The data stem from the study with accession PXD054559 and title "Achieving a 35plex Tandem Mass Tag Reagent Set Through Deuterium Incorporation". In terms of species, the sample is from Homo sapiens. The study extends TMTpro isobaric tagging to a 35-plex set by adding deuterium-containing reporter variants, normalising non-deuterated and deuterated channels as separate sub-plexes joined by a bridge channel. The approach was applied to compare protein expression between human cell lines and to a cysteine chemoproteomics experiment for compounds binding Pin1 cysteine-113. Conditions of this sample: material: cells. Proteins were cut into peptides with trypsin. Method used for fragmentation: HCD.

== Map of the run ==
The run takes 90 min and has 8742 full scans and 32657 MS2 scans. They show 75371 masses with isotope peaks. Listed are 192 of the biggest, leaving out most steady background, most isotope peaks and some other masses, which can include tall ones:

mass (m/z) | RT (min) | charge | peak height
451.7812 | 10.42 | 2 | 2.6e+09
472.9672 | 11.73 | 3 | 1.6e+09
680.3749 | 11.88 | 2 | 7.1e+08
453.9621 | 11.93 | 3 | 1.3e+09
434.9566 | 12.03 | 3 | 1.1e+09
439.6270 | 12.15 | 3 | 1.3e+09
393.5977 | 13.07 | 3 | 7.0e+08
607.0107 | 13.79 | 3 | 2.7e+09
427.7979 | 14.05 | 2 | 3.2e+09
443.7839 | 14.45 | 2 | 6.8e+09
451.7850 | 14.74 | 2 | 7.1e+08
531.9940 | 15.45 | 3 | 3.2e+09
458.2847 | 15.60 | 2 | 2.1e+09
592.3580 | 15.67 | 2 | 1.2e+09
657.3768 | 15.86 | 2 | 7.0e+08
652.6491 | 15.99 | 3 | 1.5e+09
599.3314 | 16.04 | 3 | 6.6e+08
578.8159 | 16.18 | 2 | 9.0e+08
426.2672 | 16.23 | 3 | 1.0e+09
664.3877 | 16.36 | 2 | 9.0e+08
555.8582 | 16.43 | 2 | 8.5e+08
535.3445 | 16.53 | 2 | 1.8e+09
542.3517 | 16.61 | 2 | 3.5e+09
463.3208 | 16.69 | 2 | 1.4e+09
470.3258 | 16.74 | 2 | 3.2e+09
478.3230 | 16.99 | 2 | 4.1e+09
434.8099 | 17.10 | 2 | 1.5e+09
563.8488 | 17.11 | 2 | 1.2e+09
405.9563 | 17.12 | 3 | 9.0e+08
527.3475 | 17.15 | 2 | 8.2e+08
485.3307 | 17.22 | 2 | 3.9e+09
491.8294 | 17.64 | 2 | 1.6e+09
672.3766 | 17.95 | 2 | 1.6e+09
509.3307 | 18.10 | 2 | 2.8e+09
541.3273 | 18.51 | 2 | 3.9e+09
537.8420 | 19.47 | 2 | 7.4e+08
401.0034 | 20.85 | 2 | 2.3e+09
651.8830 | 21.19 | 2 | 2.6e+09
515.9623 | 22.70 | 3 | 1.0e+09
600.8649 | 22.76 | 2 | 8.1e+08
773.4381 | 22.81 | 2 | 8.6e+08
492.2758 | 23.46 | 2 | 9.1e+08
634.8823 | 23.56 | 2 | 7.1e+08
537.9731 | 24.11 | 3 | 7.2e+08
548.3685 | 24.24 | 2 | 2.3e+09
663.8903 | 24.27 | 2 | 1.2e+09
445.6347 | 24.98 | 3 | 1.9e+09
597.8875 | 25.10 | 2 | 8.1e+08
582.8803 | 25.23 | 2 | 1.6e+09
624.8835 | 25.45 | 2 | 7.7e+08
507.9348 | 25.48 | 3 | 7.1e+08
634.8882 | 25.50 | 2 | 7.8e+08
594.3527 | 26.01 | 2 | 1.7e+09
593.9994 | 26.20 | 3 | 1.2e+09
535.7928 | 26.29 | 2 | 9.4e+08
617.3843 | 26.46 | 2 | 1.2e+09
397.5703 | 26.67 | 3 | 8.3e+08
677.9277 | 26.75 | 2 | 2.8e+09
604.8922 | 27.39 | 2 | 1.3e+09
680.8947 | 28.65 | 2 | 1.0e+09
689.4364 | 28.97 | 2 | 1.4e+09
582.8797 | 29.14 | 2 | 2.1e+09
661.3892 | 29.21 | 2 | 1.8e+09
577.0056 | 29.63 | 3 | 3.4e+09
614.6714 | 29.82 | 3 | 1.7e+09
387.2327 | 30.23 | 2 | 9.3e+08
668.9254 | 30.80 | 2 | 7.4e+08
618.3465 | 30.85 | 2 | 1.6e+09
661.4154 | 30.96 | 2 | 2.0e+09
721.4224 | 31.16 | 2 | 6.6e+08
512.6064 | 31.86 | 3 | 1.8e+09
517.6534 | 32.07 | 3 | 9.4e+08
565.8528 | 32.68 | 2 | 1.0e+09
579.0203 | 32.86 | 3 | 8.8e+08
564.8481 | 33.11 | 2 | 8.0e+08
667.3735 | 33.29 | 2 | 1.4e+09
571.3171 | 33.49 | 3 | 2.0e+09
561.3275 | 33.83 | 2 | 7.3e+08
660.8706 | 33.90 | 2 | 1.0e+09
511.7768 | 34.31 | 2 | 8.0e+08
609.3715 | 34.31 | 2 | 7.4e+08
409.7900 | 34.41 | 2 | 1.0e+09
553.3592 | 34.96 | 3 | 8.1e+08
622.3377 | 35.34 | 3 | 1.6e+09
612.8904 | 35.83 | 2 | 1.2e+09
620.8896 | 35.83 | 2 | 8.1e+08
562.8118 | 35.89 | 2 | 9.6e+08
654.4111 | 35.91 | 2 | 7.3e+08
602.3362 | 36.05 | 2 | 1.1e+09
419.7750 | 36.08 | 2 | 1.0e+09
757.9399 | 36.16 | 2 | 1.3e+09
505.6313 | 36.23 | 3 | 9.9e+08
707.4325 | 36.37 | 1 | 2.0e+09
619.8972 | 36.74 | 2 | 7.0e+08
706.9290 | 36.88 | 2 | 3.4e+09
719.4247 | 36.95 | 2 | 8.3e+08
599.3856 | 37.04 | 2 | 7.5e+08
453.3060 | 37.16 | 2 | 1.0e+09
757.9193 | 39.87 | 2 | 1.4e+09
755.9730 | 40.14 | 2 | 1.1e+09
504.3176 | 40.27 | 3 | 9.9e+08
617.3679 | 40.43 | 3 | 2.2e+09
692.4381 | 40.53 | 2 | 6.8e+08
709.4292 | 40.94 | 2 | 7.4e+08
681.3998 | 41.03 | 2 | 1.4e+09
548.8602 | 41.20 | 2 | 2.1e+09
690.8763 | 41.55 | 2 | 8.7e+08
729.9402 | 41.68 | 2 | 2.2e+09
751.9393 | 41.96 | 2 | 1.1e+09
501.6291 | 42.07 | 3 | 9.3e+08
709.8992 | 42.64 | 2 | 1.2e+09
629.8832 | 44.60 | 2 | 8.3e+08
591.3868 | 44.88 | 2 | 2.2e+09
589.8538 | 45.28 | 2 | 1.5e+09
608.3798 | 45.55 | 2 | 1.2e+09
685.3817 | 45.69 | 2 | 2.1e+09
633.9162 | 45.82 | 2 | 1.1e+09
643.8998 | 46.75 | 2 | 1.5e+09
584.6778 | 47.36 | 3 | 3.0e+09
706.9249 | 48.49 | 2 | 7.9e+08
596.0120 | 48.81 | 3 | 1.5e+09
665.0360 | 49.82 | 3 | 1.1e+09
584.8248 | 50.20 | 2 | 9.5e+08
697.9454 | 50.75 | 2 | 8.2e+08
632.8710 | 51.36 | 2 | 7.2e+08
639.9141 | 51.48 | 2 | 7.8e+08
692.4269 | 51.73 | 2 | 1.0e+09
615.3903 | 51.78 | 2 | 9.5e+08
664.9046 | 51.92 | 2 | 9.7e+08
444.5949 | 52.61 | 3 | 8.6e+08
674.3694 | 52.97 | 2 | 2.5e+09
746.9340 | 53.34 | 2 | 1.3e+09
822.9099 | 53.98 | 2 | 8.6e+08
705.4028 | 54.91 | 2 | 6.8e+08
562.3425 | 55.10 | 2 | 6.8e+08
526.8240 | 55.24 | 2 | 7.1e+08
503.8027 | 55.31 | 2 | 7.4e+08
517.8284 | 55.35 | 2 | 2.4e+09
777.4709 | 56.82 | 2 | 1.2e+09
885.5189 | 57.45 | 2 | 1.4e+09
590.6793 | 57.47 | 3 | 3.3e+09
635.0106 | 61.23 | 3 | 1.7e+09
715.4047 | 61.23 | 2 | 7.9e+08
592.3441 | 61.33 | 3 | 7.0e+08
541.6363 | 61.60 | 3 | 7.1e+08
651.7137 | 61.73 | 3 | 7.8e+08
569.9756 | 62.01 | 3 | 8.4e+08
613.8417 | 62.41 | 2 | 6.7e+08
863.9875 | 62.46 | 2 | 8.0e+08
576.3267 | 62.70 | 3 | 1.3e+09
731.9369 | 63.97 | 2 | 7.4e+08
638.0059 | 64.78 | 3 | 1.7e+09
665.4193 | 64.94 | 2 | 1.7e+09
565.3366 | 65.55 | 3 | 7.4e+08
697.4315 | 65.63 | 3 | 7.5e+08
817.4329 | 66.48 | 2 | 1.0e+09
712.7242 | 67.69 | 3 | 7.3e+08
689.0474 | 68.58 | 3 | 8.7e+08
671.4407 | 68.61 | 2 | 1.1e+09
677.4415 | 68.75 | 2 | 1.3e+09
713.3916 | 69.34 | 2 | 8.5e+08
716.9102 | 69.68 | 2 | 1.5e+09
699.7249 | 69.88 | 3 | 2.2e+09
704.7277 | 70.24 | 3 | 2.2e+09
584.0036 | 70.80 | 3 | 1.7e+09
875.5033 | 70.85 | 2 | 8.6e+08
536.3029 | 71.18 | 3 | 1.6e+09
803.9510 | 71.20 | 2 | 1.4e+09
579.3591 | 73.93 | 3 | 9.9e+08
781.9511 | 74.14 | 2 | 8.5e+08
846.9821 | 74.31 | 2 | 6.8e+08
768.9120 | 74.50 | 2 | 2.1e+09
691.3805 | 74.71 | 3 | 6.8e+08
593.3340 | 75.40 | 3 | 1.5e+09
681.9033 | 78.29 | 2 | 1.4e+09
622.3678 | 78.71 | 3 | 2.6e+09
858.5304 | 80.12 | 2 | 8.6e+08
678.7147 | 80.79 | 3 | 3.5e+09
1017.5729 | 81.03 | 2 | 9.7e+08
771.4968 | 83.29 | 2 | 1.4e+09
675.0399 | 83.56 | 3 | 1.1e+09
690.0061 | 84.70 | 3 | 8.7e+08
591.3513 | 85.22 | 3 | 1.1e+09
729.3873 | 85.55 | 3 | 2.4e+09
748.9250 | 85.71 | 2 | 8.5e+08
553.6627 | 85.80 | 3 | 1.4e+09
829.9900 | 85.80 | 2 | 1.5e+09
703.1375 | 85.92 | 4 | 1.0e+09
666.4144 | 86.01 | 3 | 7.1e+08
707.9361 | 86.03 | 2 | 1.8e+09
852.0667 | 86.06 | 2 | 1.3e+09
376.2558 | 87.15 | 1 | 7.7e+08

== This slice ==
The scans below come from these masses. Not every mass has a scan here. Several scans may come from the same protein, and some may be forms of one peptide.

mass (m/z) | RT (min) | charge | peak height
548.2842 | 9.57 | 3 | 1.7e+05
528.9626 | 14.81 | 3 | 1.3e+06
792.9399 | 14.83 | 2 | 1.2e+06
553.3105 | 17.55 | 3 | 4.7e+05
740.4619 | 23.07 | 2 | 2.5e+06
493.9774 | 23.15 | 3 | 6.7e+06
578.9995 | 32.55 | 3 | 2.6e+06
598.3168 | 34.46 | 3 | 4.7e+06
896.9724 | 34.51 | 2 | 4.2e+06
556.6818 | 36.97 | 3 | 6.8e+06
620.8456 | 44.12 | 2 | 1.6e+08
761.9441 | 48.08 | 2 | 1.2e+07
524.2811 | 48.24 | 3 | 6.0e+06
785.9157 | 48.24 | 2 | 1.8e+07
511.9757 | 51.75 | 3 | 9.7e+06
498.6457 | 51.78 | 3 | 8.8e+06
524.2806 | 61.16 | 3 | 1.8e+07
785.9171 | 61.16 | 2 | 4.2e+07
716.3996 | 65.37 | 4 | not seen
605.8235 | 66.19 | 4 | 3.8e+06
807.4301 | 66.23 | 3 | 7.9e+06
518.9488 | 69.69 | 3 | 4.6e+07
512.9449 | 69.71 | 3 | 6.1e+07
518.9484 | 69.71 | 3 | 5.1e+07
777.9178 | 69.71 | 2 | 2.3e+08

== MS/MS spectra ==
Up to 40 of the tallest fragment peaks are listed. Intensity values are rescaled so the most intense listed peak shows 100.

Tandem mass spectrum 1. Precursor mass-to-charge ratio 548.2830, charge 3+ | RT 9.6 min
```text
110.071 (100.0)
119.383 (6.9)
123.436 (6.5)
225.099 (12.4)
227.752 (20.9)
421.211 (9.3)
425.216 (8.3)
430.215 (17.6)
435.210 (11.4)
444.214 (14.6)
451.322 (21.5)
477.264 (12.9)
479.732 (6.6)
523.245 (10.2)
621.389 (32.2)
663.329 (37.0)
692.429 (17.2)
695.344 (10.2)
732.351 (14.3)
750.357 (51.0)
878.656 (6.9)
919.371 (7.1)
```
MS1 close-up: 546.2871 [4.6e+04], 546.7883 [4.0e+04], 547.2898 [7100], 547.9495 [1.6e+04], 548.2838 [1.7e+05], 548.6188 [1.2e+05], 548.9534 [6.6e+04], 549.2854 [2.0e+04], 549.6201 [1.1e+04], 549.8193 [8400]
Assignments: 451.32 y1, 477.26 b2, 663.33 b4, 750.36 b5, 444.21 b6++, 479.73 b7++, 523.25 b8++, 621.39 y3-CH4SO, 692.43 y4-CH4SO, 732.35 b5-H2O, 435.21 b6-H2O++, 225.10 internal-SH, 110.07 H immonium
Likeliest peptide: (tmtpro)-GDADSHASM(ox)K(tmtpro) - fairly confident, 95%
Source protein: FH1/FH2 domain-containing protein 1 (FHOD1, Q9Y613)

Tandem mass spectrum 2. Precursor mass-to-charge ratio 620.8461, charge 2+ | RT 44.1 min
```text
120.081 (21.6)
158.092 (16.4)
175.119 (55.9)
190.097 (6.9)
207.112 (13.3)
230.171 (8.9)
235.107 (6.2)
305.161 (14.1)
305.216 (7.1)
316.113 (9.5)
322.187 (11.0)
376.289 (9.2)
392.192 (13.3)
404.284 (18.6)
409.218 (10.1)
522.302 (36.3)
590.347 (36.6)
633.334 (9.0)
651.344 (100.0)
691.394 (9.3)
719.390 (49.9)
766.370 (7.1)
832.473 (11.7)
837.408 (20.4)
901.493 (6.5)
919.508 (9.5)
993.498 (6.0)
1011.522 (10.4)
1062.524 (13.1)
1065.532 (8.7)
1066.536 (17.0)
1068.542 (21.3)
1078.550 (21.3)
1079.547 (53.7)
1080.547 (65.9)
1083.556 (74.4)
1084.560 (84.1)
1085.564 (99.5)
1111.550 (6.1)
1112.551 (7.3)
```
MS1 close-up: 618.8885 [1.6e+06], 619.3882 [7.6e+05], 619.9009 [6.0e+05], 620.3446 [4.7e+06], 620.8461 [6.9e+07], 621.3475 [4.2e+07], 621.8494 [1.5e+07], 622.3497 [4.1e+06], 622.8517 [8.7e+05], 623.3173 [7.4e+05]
Assignments: 175.12 y1, 322.19 y2, 409.22 y3, 522.30 y4, 651.34 y5, 766.37 y6, 837.41 y7, 404.28 b1, 590.35 b3, 719.39 b4, 832.47 b5, 919.51 b6, 158.09 y1-NH3, 305.16 y2-NH3, 392.19 y3-NH3, 633.33 y5-H2O, 901.49 b6-H2O, 376.29 a1, 691.39 a4, 207.11 internal-SF-CO, 235.11 internal-SF, 316.11 internal-ADE, 120.08 F immonium, 305.22 intact tag
Likeliest peptide: (tmtpro)-VADEISFR - confident, 99%
Source protein: Phosphorylated adapter RNA export protein (PHAX, Q9H814)

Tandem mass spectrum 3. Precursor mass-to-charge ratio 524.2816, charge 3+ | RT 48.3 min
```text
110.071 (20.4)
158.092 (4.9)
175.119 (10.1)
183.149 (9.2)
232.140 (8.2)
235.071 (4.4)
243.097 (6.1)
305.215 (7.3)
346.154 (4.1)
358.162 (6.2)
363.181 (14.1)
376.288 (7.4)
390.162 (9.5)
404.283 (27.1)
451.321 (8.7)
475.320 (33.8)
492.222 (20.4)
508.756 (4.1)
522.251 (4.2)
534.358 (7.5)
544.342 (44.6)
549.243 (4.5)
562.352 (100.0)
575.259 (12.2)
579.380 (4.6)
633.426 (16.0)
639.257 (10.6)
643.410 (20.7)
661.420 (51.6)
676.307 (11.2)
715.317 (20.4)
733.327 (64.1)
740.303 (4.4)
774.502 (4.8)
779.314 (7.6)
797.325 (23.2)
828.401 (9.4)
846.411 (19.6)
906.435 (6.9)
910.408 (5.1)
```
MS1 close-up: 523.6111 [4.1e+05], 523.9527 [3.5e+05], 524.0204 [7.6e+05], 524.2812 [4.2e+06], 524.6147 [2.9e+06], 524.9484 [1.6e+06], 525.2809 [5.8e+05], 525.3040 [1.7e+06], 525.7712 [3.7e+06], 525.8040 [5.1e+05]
Assignments: 175.12 y1, 232.14 y2, 363.18 y3, 492.22 y4, 639.26 y5, 740.30 y6, 797.33 y7, 910.41 y8, 404.28 b1, 475.32 b2, 562.35 b3, 661.42 b4, 774.50 b5, 158.09 y1-NH3, 346.15 y3-NH3, 575.26 y5-CH4SO, 676.31 y6-CH4SO, 733.33 y7-CH4SO, 779.31 y7-H2O, 390.16 y7-H2O++, 846.41 y8-CH4SO, 544.34 b3-H2O, 643.41 b4-H2O, 376.29 a1, 534.36 a3, 633.43 a4, 305.22 intact tag
Likeliest peptide: (tmtpro)-VASVLGTM(ox)EMGR - confident, 99%
Source protein: Aflatoxin B1 aldehyde reductase member 2 (AKR7A2, O43488)

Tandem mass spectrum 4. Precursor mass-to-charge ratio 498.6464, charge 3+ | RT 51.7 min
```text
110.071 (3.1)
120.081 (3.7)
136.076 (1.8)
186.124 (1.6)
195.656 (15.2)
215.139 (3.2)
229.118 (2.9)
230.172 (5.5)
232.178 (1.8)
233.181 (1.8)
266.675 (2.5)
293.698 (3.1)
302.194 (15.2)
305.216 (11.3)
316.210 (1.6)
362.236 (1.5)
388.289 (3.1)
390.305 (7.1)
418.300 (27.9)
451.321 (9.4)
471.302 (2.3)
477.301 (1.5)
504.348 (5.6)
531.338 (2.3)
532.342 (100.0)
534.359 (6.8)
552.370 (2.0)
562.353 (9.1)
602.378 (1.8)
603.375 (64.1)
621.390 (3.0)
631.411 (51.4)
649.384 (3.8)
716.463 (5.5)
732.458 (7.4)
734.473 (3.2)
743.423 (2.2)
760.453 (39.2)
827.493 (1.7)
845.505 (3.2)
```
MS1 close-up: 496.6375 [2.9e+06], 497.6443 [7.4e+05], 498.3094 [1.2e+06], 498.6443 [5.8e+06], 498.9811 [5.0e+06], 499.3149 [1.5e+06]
Assignments: 451.32 y1, 552.37 y2, 621.39 y3, 734.47 y4, 418.30 b1, 532.34 b2, 631.41 b3, 760.45 b4, 534.36 y2-H2O, 603.38 y3-H2O, 302.19 y3-H2O++, 716.46 y4-H2O, 845.51 y5-H2O, 743.42 b4-NH3, 390.31 a1, 504.35 a2, 732.46 a4, 229.12 internal-VE, 305.22 intact tag
Likeliest peptide: (tmtpro)-INVELS(-h2o)TK(tmtpro) - tentative, 50%; alternatively (tmtpro)-INVELST(-h2o)K(tmtpro) - doubtful, 35%
Source protein: RNA-binding protein 14 (RBM14, Q96PK6)

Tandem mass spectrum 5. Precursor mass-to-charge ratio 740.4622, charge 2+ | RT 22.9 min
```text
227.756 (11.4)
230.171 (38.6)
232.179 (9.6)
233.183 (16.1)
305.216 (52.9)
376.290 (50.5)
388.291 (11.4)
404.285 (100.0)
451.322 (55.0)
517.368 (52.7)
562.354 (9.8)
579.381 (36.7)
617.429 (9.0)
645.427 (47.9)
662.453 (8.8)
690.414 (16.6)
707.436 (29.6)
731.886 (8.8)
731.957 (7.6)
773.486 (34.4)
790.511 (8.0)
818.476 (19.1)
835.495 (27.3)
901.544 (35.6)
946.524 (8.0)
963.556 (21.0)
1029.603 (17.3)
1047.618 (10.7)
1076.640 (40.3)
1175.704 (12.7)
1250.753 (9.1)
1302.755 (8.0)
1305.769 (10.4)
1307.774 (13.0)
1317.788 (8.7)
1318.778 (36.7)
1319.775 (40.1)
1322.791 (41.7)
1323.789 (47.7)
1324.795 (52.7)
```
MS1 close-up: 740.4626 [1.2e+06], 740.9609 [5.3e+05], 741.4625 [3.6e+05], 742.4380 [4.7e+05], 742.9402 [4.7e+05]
Assignments: 451.32 y1, 579.38 y2, 707.44 y3, 835.50 y4, 963.56 y5, 1076.64 y6, 404.29 b1, 517.37 b2, 645.43 b3, 773.49 b4, 901.54 b5, 1029.60 b6, 562.35 y2-NH3, 690.41 y3-NH3, 818.48 y4-NH3, 946.52 y5-NH3, 376.29 a1, 617.43 a3, 305.22 intact tag
Likeliest peptide: (tmtpro)-VLQQQQK(tmtpro) - confident, 99%
Source protein: FH1/FH2 domain-containing protein 1 (FHOD1, Q9Y613)

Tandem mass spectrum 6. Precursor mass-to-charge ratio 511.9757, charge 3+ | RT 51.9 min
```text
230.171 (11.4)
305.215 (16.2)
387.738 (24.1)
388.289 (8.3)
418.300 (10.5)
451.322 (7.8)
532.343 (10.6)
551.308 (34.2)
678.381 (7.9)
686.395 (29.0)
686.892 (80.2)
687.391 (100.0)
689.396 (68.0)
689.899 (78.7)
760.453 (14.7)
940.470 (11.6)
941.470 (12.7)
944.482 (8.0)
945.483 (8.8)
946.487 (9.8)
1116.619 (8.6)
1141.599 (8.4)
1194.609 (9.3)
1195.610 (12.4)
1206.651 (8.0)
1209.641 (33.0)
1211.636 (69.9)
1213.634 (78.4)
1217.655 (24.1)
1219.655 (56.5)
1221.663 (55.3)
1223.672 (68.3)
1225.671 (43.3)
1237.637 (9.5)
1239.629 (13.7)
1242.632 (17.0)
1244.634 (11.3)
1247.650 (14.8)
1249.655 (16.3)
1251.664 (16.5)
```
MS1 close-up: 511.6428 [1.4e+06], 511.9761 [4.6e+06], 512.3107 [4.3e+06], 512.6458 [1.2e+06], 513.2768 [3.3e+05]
Assignments: none made
Likeliest peptide: unassigned

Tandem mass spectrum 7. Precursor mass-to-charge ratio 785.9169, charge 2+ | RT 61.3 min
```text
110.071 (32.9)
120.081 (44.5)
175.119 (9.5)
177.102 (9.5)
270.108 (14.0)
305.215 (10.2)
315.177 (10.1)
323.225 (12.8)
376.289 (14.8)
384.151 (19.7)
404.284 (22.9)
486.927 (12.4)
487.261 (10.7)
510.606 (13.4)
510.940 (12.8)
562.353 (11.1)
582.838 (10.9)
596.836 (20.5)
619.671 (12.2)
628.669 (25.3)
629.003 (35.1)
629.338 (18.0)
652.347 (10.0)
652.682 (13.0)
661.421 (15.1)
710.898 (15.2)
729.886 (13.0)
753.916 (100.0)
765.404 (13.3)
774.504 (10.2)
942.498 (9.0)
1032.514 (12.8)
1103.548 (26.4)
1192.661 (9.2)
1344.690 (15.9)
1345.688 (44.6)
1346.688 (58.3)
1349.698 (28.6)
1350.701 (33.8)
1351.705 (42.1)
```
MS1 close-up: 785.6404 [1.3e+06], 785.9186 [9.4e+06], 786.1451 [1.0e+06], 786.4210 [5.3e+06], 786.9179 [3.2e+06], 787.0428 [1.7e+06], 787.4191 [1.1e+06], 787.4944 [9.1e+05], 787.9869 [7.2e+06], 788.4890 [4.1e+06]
Same neutral mass as scan 3, in a different charge state, but 13 min later. A modification may sit on another residue here, which would move the fragments between the two sites. The peaks in common include scan 3's b1, b3, b4, b5 and y1.
Assignments: 175.12 y1, 404.28 b1, 562.35 b3, 661.42 b4, 774.50 b5, 1192.66 b9, 315.18 y3-CH4SO, 1032.51 y10-CH4SO, 1103.55 y11-CH4SO, 376.29 a1, 753.92 p-CH4SO++, 305.22 intact tag
Likeliest peptide: (tmtpro)-VASVLGTMEM(ox)GR - fairly confident, 85%; alternatively none of these - doubtful, 15%
Source protein: Aflatoxin B1 aldehyde reductase member 2 (AKR7A2, O43488)

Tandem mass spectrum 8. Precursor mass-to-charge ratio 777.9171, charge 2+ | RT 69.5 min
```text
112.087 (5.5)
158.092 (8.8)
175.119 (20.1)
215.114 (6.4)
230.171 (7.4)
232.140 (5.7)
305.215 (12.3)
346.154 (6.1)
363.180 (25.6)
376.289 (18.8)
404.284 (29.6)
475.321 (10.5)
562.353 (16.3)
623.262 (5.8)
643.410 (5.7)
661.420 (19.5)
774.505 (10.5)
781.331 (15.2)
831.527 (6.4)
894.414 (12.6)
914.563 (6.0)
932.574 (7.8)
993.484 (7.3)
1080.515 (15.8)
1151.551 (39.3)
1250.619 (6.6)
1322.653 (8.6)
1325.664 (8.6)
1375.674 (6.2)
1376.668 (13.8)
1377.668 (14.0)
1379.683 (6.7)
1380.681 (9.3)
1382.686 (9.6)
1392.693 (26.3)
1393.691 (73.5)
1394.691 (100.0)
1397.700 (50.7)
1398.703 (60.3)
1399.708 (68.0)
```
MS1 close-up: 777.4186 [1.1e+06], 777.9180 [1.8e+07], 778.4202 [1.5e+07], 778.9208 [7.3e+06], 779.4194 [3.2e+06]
Compared with scan 7, the neutral mass is about 16.00 Da lighter. Recurring here: that scan's b1, b3, b4, b5 and y1.
Assignments: 175.12 y1, 232.14 y2, 363.18 y3, 623.26 y5, 781.33 y7, 894.41 y8, 993.48 y9, 1080.52 y10, 1151.55 y11, 404.28 b1, 475.32 b2, 562.35 b3, 661.42 b4, 774.51 b5, 831.53 b6, 932.57 b7, 158.09 y1-NH3, 215.11 y2-NH3, 346.15 y3-NH3, 643.41 b4-H2O, 914.56 b7-H2O, 376.29 a1, 112.09 R-NH3 immonium, 305.22 intact tag
Likeliest peptide: (tmtpro)-VASVLGTMEMGR - confident, 99%
Source protein: Aflatoxin B1 aldehyde reductase member 2 (AKR7A2, O43488)

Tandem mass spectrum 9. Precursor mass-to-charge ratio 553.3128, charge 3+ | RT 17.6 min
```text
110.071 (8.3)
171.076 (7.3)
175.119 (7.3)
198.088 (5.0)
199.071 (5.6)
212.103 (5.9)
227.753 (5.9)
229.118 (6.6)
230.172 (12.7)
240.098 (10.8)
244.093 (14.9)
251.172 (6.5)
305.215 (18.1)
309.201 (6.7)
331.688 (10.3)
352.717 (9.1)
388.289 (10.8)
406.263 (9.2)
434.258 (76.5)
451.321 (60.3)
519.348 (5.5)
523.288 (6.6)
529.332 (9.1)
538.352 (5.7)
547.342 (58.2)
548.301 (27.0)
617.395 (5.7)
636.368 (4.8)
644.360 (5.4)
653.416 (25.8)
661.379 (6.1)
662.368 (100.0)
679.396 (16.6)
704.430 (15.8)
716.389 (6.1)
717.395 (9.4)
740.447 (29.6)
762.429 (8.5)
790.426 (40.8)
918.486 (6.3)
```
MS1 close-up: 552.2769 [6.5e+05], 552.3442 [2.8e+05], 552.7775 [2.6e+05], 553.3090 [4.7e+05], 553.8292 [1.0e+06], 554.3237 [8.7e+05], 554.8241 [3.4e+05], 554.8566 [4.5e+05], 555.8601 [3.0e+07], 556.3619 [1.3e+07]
Assignments: 451.32 y1, 653.42 y3, 740.45 y4, 434.26 b1, 547.34 b2, 662.37 b3, 790.43 b4, 918.49 b5, 529.33 b2-H2O, 644.36 b3-H2O, 406.26 a1, 519.35 a2, 762.43 a4, 229.12 internal-LD, 244.09 internal-DQ, 305.22 intact tag
Likeliest peptide: (tmtpro)-ELDQQSTTK(tmtpro) - confident, 99%
Source protein: Cell division cycle 7-related protein kinase (CDC7, O00311)

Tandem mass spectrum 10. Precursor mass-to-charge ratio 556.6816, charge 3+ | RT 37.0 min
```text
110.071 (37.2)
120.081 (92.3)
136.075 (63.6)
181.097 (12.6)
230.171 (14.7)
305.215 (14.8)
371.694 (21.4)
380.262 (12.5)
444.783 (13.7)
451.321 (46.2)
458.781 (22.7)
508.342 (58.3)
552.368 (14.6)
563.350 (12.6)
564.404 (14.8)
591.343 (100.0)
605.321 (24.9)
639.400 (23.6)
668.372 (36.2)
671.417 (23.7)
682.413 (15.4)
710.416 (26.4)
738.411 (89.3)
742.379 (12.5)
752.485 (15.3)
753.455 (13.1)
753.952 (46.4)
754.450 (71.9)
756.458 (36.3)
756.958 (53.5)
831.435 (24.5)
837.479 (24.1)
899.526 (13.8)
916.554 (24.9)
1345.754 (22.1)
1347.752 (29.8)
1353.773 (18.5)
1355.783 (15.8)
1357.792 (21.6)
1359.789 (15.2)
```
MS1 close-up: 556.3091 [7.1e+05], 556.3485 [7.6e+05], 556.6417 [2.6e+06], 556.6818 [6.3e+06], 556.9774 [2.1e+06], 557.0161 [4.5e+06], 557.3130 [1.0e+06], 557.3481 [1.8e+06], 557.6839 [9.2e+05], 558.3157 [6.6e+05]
Assignments: 451.32 y1, 552.37 y2, 639.40 y3, 752.49 y4, 916.55 b5, 458.78 b5++, 671.42 b3-NH3, 899.53 b5-NH3, 305.22 intact tag
Likeliest peptide: (tmtpro)-RINVELSTK(tmtpro) - fairly confident, 90%
Source protein: RNA-binding protein 14 (RBM14, Q96PK6)

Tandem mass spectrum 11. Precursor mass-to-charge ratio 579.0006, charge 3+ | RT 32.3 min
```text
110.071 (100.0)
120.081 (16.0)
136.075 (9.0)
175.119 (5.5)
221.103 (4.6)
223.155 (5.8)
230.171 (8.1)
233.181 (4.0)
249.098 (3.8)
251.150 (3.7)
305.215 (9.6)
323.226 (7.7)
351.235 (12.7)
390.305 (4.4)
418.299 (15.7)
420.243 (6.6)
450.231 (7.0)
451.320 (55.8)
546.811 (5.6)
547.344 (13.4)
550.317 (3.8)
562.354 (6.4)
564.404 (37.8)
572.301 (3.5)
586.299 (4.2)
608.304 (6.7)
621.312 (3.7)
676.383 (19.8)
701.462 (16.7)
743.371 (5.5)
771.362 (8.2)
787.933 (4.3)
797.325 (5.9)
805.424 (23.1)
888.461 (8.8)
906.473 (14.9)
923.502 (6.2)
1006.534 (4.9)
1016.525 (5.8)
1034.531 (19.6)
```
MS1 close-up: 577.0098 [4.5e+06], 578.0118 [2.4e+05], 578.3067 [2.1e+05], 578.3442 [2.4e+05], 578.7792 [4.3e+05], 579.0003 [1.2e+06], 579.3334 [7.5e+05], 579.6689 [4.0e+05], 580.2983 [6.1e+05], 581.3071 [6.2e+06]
Assignments: 451.32 y1, 564.40 y2, 701.46 y3, 351.24 y3++, 418.30 b1, 547.34 b2, 676.38 b3, 805.42 b4, 906.47 b5, 1034.53 b6, 586.30 b7++, 888.46 b5-H2O, 1016.53 b6-H2O, 390.31 a1, 1006.53 a6, 223.16 internal-HL-CO, 251.15 internal-HL, 110.07 H immonium, 305.22 intact tag
Likeliest peptide: (tmtpro)-IEEETQHLK(tmtpro) - confident, 99%
Source protein: DNA replication ATP-dependent helicase/nuclease DNA2 (DNA2, P51530)

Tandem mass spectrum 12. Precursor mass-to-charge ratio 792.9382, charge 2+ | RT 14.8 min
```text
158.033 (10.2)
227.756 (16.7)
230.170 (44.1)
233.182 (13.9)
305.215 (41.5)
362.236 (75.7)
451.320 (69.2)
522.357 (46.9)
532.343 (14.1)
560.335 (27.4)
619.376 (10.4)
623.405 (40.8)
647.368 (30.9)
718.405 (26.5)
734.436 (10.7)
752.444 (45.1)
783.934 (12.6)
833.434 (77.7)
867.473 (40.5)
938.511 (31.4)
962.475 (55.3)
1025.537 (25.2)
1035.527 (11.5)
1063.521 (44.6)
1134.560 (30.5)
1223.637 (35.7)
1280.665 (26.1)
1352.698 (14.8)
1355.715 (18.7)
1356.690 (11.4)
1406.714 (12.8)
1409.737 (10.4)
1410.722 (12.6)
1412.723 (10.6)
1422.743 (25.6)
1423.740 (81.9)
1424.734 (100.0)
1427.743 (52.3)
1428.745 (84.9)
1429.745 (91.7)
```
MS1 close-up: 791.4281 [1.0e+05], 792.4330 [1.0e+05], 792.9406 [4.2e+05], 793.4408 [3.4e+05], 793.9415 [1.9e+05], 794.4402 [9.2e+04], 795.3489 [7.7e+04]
Assignments: 451.32 y1, 522.36 y2, 623.41 y3, 752.44 y4, 867.47 y5, 938.51 y6, 1025.54 y7, 1223.64 y9, 362.24 b1, 560.34 b3, 647.37 b4, 718.41 b5, 833.43 b6, 962.48 b7, 1063.52 b8, 1134.56 b9, 734.44 y4-H2O, 532.34 a3, 619.38 a4, 1035.53 a8, 783.93 p-H2O++, 305.22 intact tag
Likeliest peptide: (tmtpro)-GPTSADETAK(tmtpro) - confident, 99%
Source protein: tRNA (guanine(27)-N(2))-dimethyltransferase (TRMT1L, Q7Z2T5)

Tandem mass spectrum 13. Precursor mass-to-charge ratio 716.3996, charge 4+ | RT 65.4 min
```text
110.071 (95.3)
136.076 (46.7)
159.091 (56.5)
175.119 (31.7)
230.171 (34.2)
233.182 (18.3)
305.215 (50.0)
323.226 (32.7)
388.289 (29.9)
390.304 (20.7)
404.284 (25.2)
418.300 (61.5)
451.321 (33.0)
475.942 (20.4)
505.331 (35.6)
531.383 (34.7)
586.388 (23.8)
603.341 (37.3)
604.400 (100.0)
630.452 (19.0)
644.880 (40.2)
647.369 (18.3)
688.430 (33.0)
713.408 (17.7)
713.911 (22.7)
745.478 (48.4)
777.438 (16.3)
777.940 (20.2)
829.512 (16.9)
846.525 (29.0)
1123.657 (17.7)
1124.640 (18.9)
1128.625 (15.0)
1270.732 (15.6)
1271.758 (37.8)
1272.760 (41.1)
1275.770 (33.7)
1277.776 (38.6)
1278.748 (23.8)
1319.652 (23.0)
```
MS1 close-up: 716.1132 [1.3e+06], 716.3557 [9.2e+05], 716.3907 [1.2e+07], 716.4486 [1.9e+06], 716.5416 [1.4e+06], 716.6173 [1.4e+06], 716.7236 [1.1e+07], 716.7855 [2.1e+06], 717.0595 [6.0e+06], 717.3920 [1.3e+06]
Assignments: none made
Likeliest peptide: no reliable match

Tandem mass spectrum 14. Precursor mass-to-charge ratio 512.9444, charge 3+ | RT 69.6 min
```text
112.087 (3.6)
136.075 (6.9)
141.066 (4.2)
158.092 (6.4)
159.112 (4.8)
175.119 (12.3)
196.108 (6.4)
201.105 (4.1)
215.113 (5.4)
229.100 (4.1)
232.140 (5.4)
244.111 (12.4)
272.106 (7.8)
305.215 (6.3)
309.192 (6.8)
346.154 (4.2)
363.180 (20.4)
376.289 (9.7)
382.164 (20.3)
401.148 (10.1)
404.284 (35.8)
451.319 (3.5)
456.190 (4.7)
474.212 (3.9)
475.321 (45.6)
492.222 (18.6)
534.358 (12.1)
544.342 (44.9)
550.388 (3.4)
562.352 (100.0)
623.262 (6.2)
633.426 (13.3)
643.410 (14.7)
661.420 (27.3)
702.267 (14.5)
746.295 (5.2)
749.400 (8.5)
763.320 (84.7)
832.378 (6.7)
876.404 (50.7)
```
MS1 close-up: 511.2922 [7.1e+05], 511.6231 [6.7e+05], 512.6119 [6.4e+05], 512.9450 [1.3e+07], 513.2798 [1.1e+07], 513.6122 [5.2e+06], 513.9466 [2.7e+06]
Against scan 8, this peptide measures about 18.01 Da lighter. Recurring here: that scan's b1, b2, b3, b4, y1, y2, y3 and y5. Shifted by that mass: that scan's y7 to 763.32, y8 to 876.40.
Assignments: 175.12 y1, 232.14 y2, 363.18 y3, 492.22 y4, 623.26 y5, 763.32 y7, 382.16 y7++, 876.40 y8, 404.28 b1, 475.32 b2, 562.35 b3, 661.42 b4, 158.09 y1-NH3, 215.11 y2-NH3, 346.15 y3-NH3, 474.21 y4-H2O, 746.30 y7-NH3, 544.34 b3-H2O, 643.41 b4-H2O, 376.29 a1, 534.36 a3, 633.43 a4, 141.07 internal-GT(-h2o), 272.11 internal-GT(-h2o)M, 401.15 internal-GT(-h2o)ME, 112.09 R-NH3 immonium, 305.22 intact tag
Likeliest peptide: (tmtpro)-VASVLGT(-h2o)MEMGR - fairly confident, 90%
Source protein: Aflatoxin B1 aldehyde reductase member 2 (AKR7A2, O43488)

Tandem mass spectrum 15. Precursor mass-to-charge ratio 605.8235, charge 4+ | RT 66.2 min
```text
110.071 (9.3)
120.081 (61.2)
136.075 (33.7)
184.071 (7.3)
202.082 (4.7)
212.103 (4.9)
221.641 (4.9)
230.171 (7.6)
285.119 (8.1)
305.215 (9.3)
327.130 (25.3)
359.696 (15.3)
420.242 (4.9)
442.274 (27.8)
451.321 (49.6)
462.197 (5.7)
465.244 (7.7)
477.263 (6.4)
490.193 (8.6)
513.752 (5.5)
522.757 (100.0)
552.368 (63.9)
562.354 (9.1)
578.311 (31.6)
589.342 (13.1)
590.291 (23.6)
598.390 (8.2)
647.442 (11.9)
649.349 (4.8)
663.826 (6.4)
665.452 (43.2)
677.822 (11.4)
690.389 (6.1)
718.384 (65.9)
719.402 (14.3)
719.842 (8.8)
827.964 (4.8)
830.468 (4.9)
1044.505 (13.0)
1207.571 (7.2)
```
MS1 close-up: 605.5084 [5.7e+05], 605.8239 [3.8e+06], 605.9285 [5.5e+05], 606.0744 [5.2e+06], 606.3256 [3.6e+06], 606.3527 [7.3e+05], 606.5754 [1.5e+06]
Assignments: 451.32 y1, 552.37 y2, 665.45 y3, 442.27 b1, 221.64 b1++, 589.34 b2, 718.38 b3, 359.70 b3++, 465.24 b5++, 1044.51 b6, 522.76 b6++, 1207.57 b7, 677.82 b8++, 647.44 y3-H2O, 513.75 b6-H2O++, 690.39 a3, 184.07 internal-NS-H2O, 202.08 internal-NS, 212.10 internal-PN, 327.13 internal-PND, 490.19 internal-PNDY, 110.07 H immonium, 120.08 F immonium, 136.08 Y immonium, 305.22 intact tag
Likeliest peptide: (tmtpro)-HFEPNDYFTNSVLTK(tmtpro) - confident, 99%
Source protein: Nucleosome assembly protein 1-like 4 (NAP1L4, Q99733)

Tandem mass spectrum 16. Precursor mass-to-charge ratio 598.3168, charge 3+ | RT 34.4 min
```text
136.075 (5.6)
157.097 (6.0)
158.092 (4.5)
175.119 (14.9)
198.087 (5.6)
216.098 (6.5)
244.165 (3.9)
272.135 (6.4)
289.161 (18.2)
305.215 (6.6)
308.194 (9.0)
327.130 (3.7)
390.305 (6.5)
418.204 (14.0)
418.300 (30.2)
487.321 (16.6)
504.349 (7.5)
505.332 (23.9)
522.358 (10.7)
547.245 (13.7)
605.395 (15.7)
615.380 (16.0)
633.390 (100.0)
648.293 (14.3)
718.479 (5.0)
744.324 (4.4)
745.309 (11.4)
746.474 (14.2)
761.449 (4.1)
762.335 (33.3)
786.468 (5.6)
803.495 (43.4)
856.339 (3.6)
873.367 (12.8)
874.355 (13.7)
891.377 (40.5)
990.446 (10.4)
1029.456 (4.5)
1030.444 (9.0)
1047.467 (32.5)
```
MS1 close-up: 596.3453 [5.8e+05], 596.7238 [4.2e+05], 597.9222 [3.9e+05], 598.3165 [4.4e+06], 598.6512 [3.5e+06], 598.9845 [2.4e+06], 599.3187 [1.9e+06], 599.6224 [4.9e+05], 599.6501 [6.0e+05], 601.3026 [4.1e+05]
Assignments: 175.12 y1, 289.16 y2, 418.20 y3, 547.25 y4, 648.29 y5, 762.34 y6, 891.38 y7, 990.45 y8, 1047.47 y9, 418.30 b1, 505.33 b2, 633.39 b3, 746.47 b4, 803.50 b5, 158.09 y1-NH3, 272.14 y2-NH3, 744.32 y6-H2O, 745.31 y6-NH3, 873.37 y7-H2O, 874.36 y7-NH3, 1029.46 y9-H2O, 1030.44 y9-NH3, 487.32 b2-H2O, 615.38 b3-H2O, 786.47 b5-NH3, 390.31 a1, 605.40 a3, 718.48 a4, 157.10 internal-GV, 198.09 internal-SQ-H2O, 216.10 internal-SQ, 305.22 intact tag
Likeliest peptide: (tmtpro)-LSQIGVENTEENR - confident, 99%
Source protein: Fructose-bisphosphate aldolase C (ALDOC, P09972)

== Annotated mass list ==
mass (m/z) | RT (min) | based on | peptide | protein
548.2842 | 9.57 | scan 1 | (tmtpro)-GDADSHASM(ox)K(tmtpro) | FHOD1
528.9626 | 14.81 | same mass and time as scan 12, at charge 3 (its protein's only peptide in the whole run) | (tmtpro)-GPTSADETAK(tmtpro) | TRMT1L (rests on one peptide)
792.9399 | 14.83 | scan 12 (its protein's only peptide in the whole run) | (tmtpro)-GPTSADETAK(tmtpro) | TRMT1L (rests on one peptide)
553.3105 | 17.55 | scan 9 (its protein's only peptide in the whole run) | (tmtpro)-ELDQQSTTK(tmtpro) | CDC7 (rests on one peptide)
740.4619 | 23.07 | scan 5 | (tmtpro)-VLQQQQK(tmtpro) | FHOD1
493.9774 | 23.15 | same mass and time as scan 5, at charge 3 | (tmtpro)-VLQQQQK(tmtpro) | FHOD1
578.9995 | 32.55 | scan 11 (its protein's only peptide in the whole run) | (tmtpro)-IEEETQHLK(tmtpro) | DNA2 (rests on one peptide)
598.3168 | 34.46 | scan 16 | (tmtpro)-LSQIGVENTEENR | ALDOC
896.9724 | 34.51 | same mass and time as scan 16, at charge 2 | (tmtpro)-LSQIGVENTEENR | ALDOC
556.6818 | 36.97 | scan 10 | (tmtpro)-RINVELSTK(tmtpro) | RBM14
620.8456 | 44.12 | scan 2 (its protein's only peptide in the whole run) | (tmtpro)-VADEISFR | PHAX (rests on one peptide)
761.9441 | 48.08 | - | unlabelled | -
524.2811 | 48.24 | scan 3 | (tmtpro)-VASVLGTM(ox)EMGR | AKR7A2
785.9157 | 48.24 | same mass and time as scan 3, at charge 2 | (tmtpro)-VASVLGTM(ox)EMGR | AKR7A2
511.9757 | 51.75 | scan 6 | unlabelled | -
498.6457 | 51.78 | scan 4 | (tmtpro)-INVELS(-h2o)TK(tmtpro) (site uncertain) | RBM14
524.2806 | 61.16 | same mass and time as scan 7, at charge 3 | (tmtpro)-VASVLGTMEM(ox)GR | AKR7A2
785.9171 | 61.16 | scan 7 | (tmtpro)-VASVLGTMEM(ox)GR | AKR7A2
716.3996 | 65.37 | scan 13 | unlabelled | -
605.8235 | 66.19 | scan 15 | (tmtpro)-HFEPNDYFTNSVLTK(tmtpro) | NAP1L4
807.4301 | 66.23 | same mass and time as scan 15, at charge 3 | (tmtpro)-HFEPNDYFTNSVLTK(tmtpro) | NAP1L4
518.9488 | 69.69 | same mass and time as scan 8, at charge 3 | (tmtpro)-VASVLGTMEMGR | AKR7A2
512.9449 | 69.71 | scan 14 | (tmtpro)-VASVLGT(-h2o)MEMGR | AKR7A2
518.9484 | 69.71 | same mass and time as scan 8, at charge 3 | (tmtpro)-VASVLGTMEMGR | AKR7A2
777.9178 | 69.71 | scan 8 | (tmtpro)-VASVLGTMEMGR | AKR7A2

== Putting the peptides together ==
- Scans 1 and 5: 2 peptides of FH1/FH2 domain-containing protein 1 (FHOD1, Q9Y613). These scans cover residues 994-1000 and 1045-1054 of its 1164 residues.
- Scans 4 and 10: 2 peptides of RNA-binding protein 14 (RBM14, Q96PK6). These scans cover residues 141-149 of its 669 residues.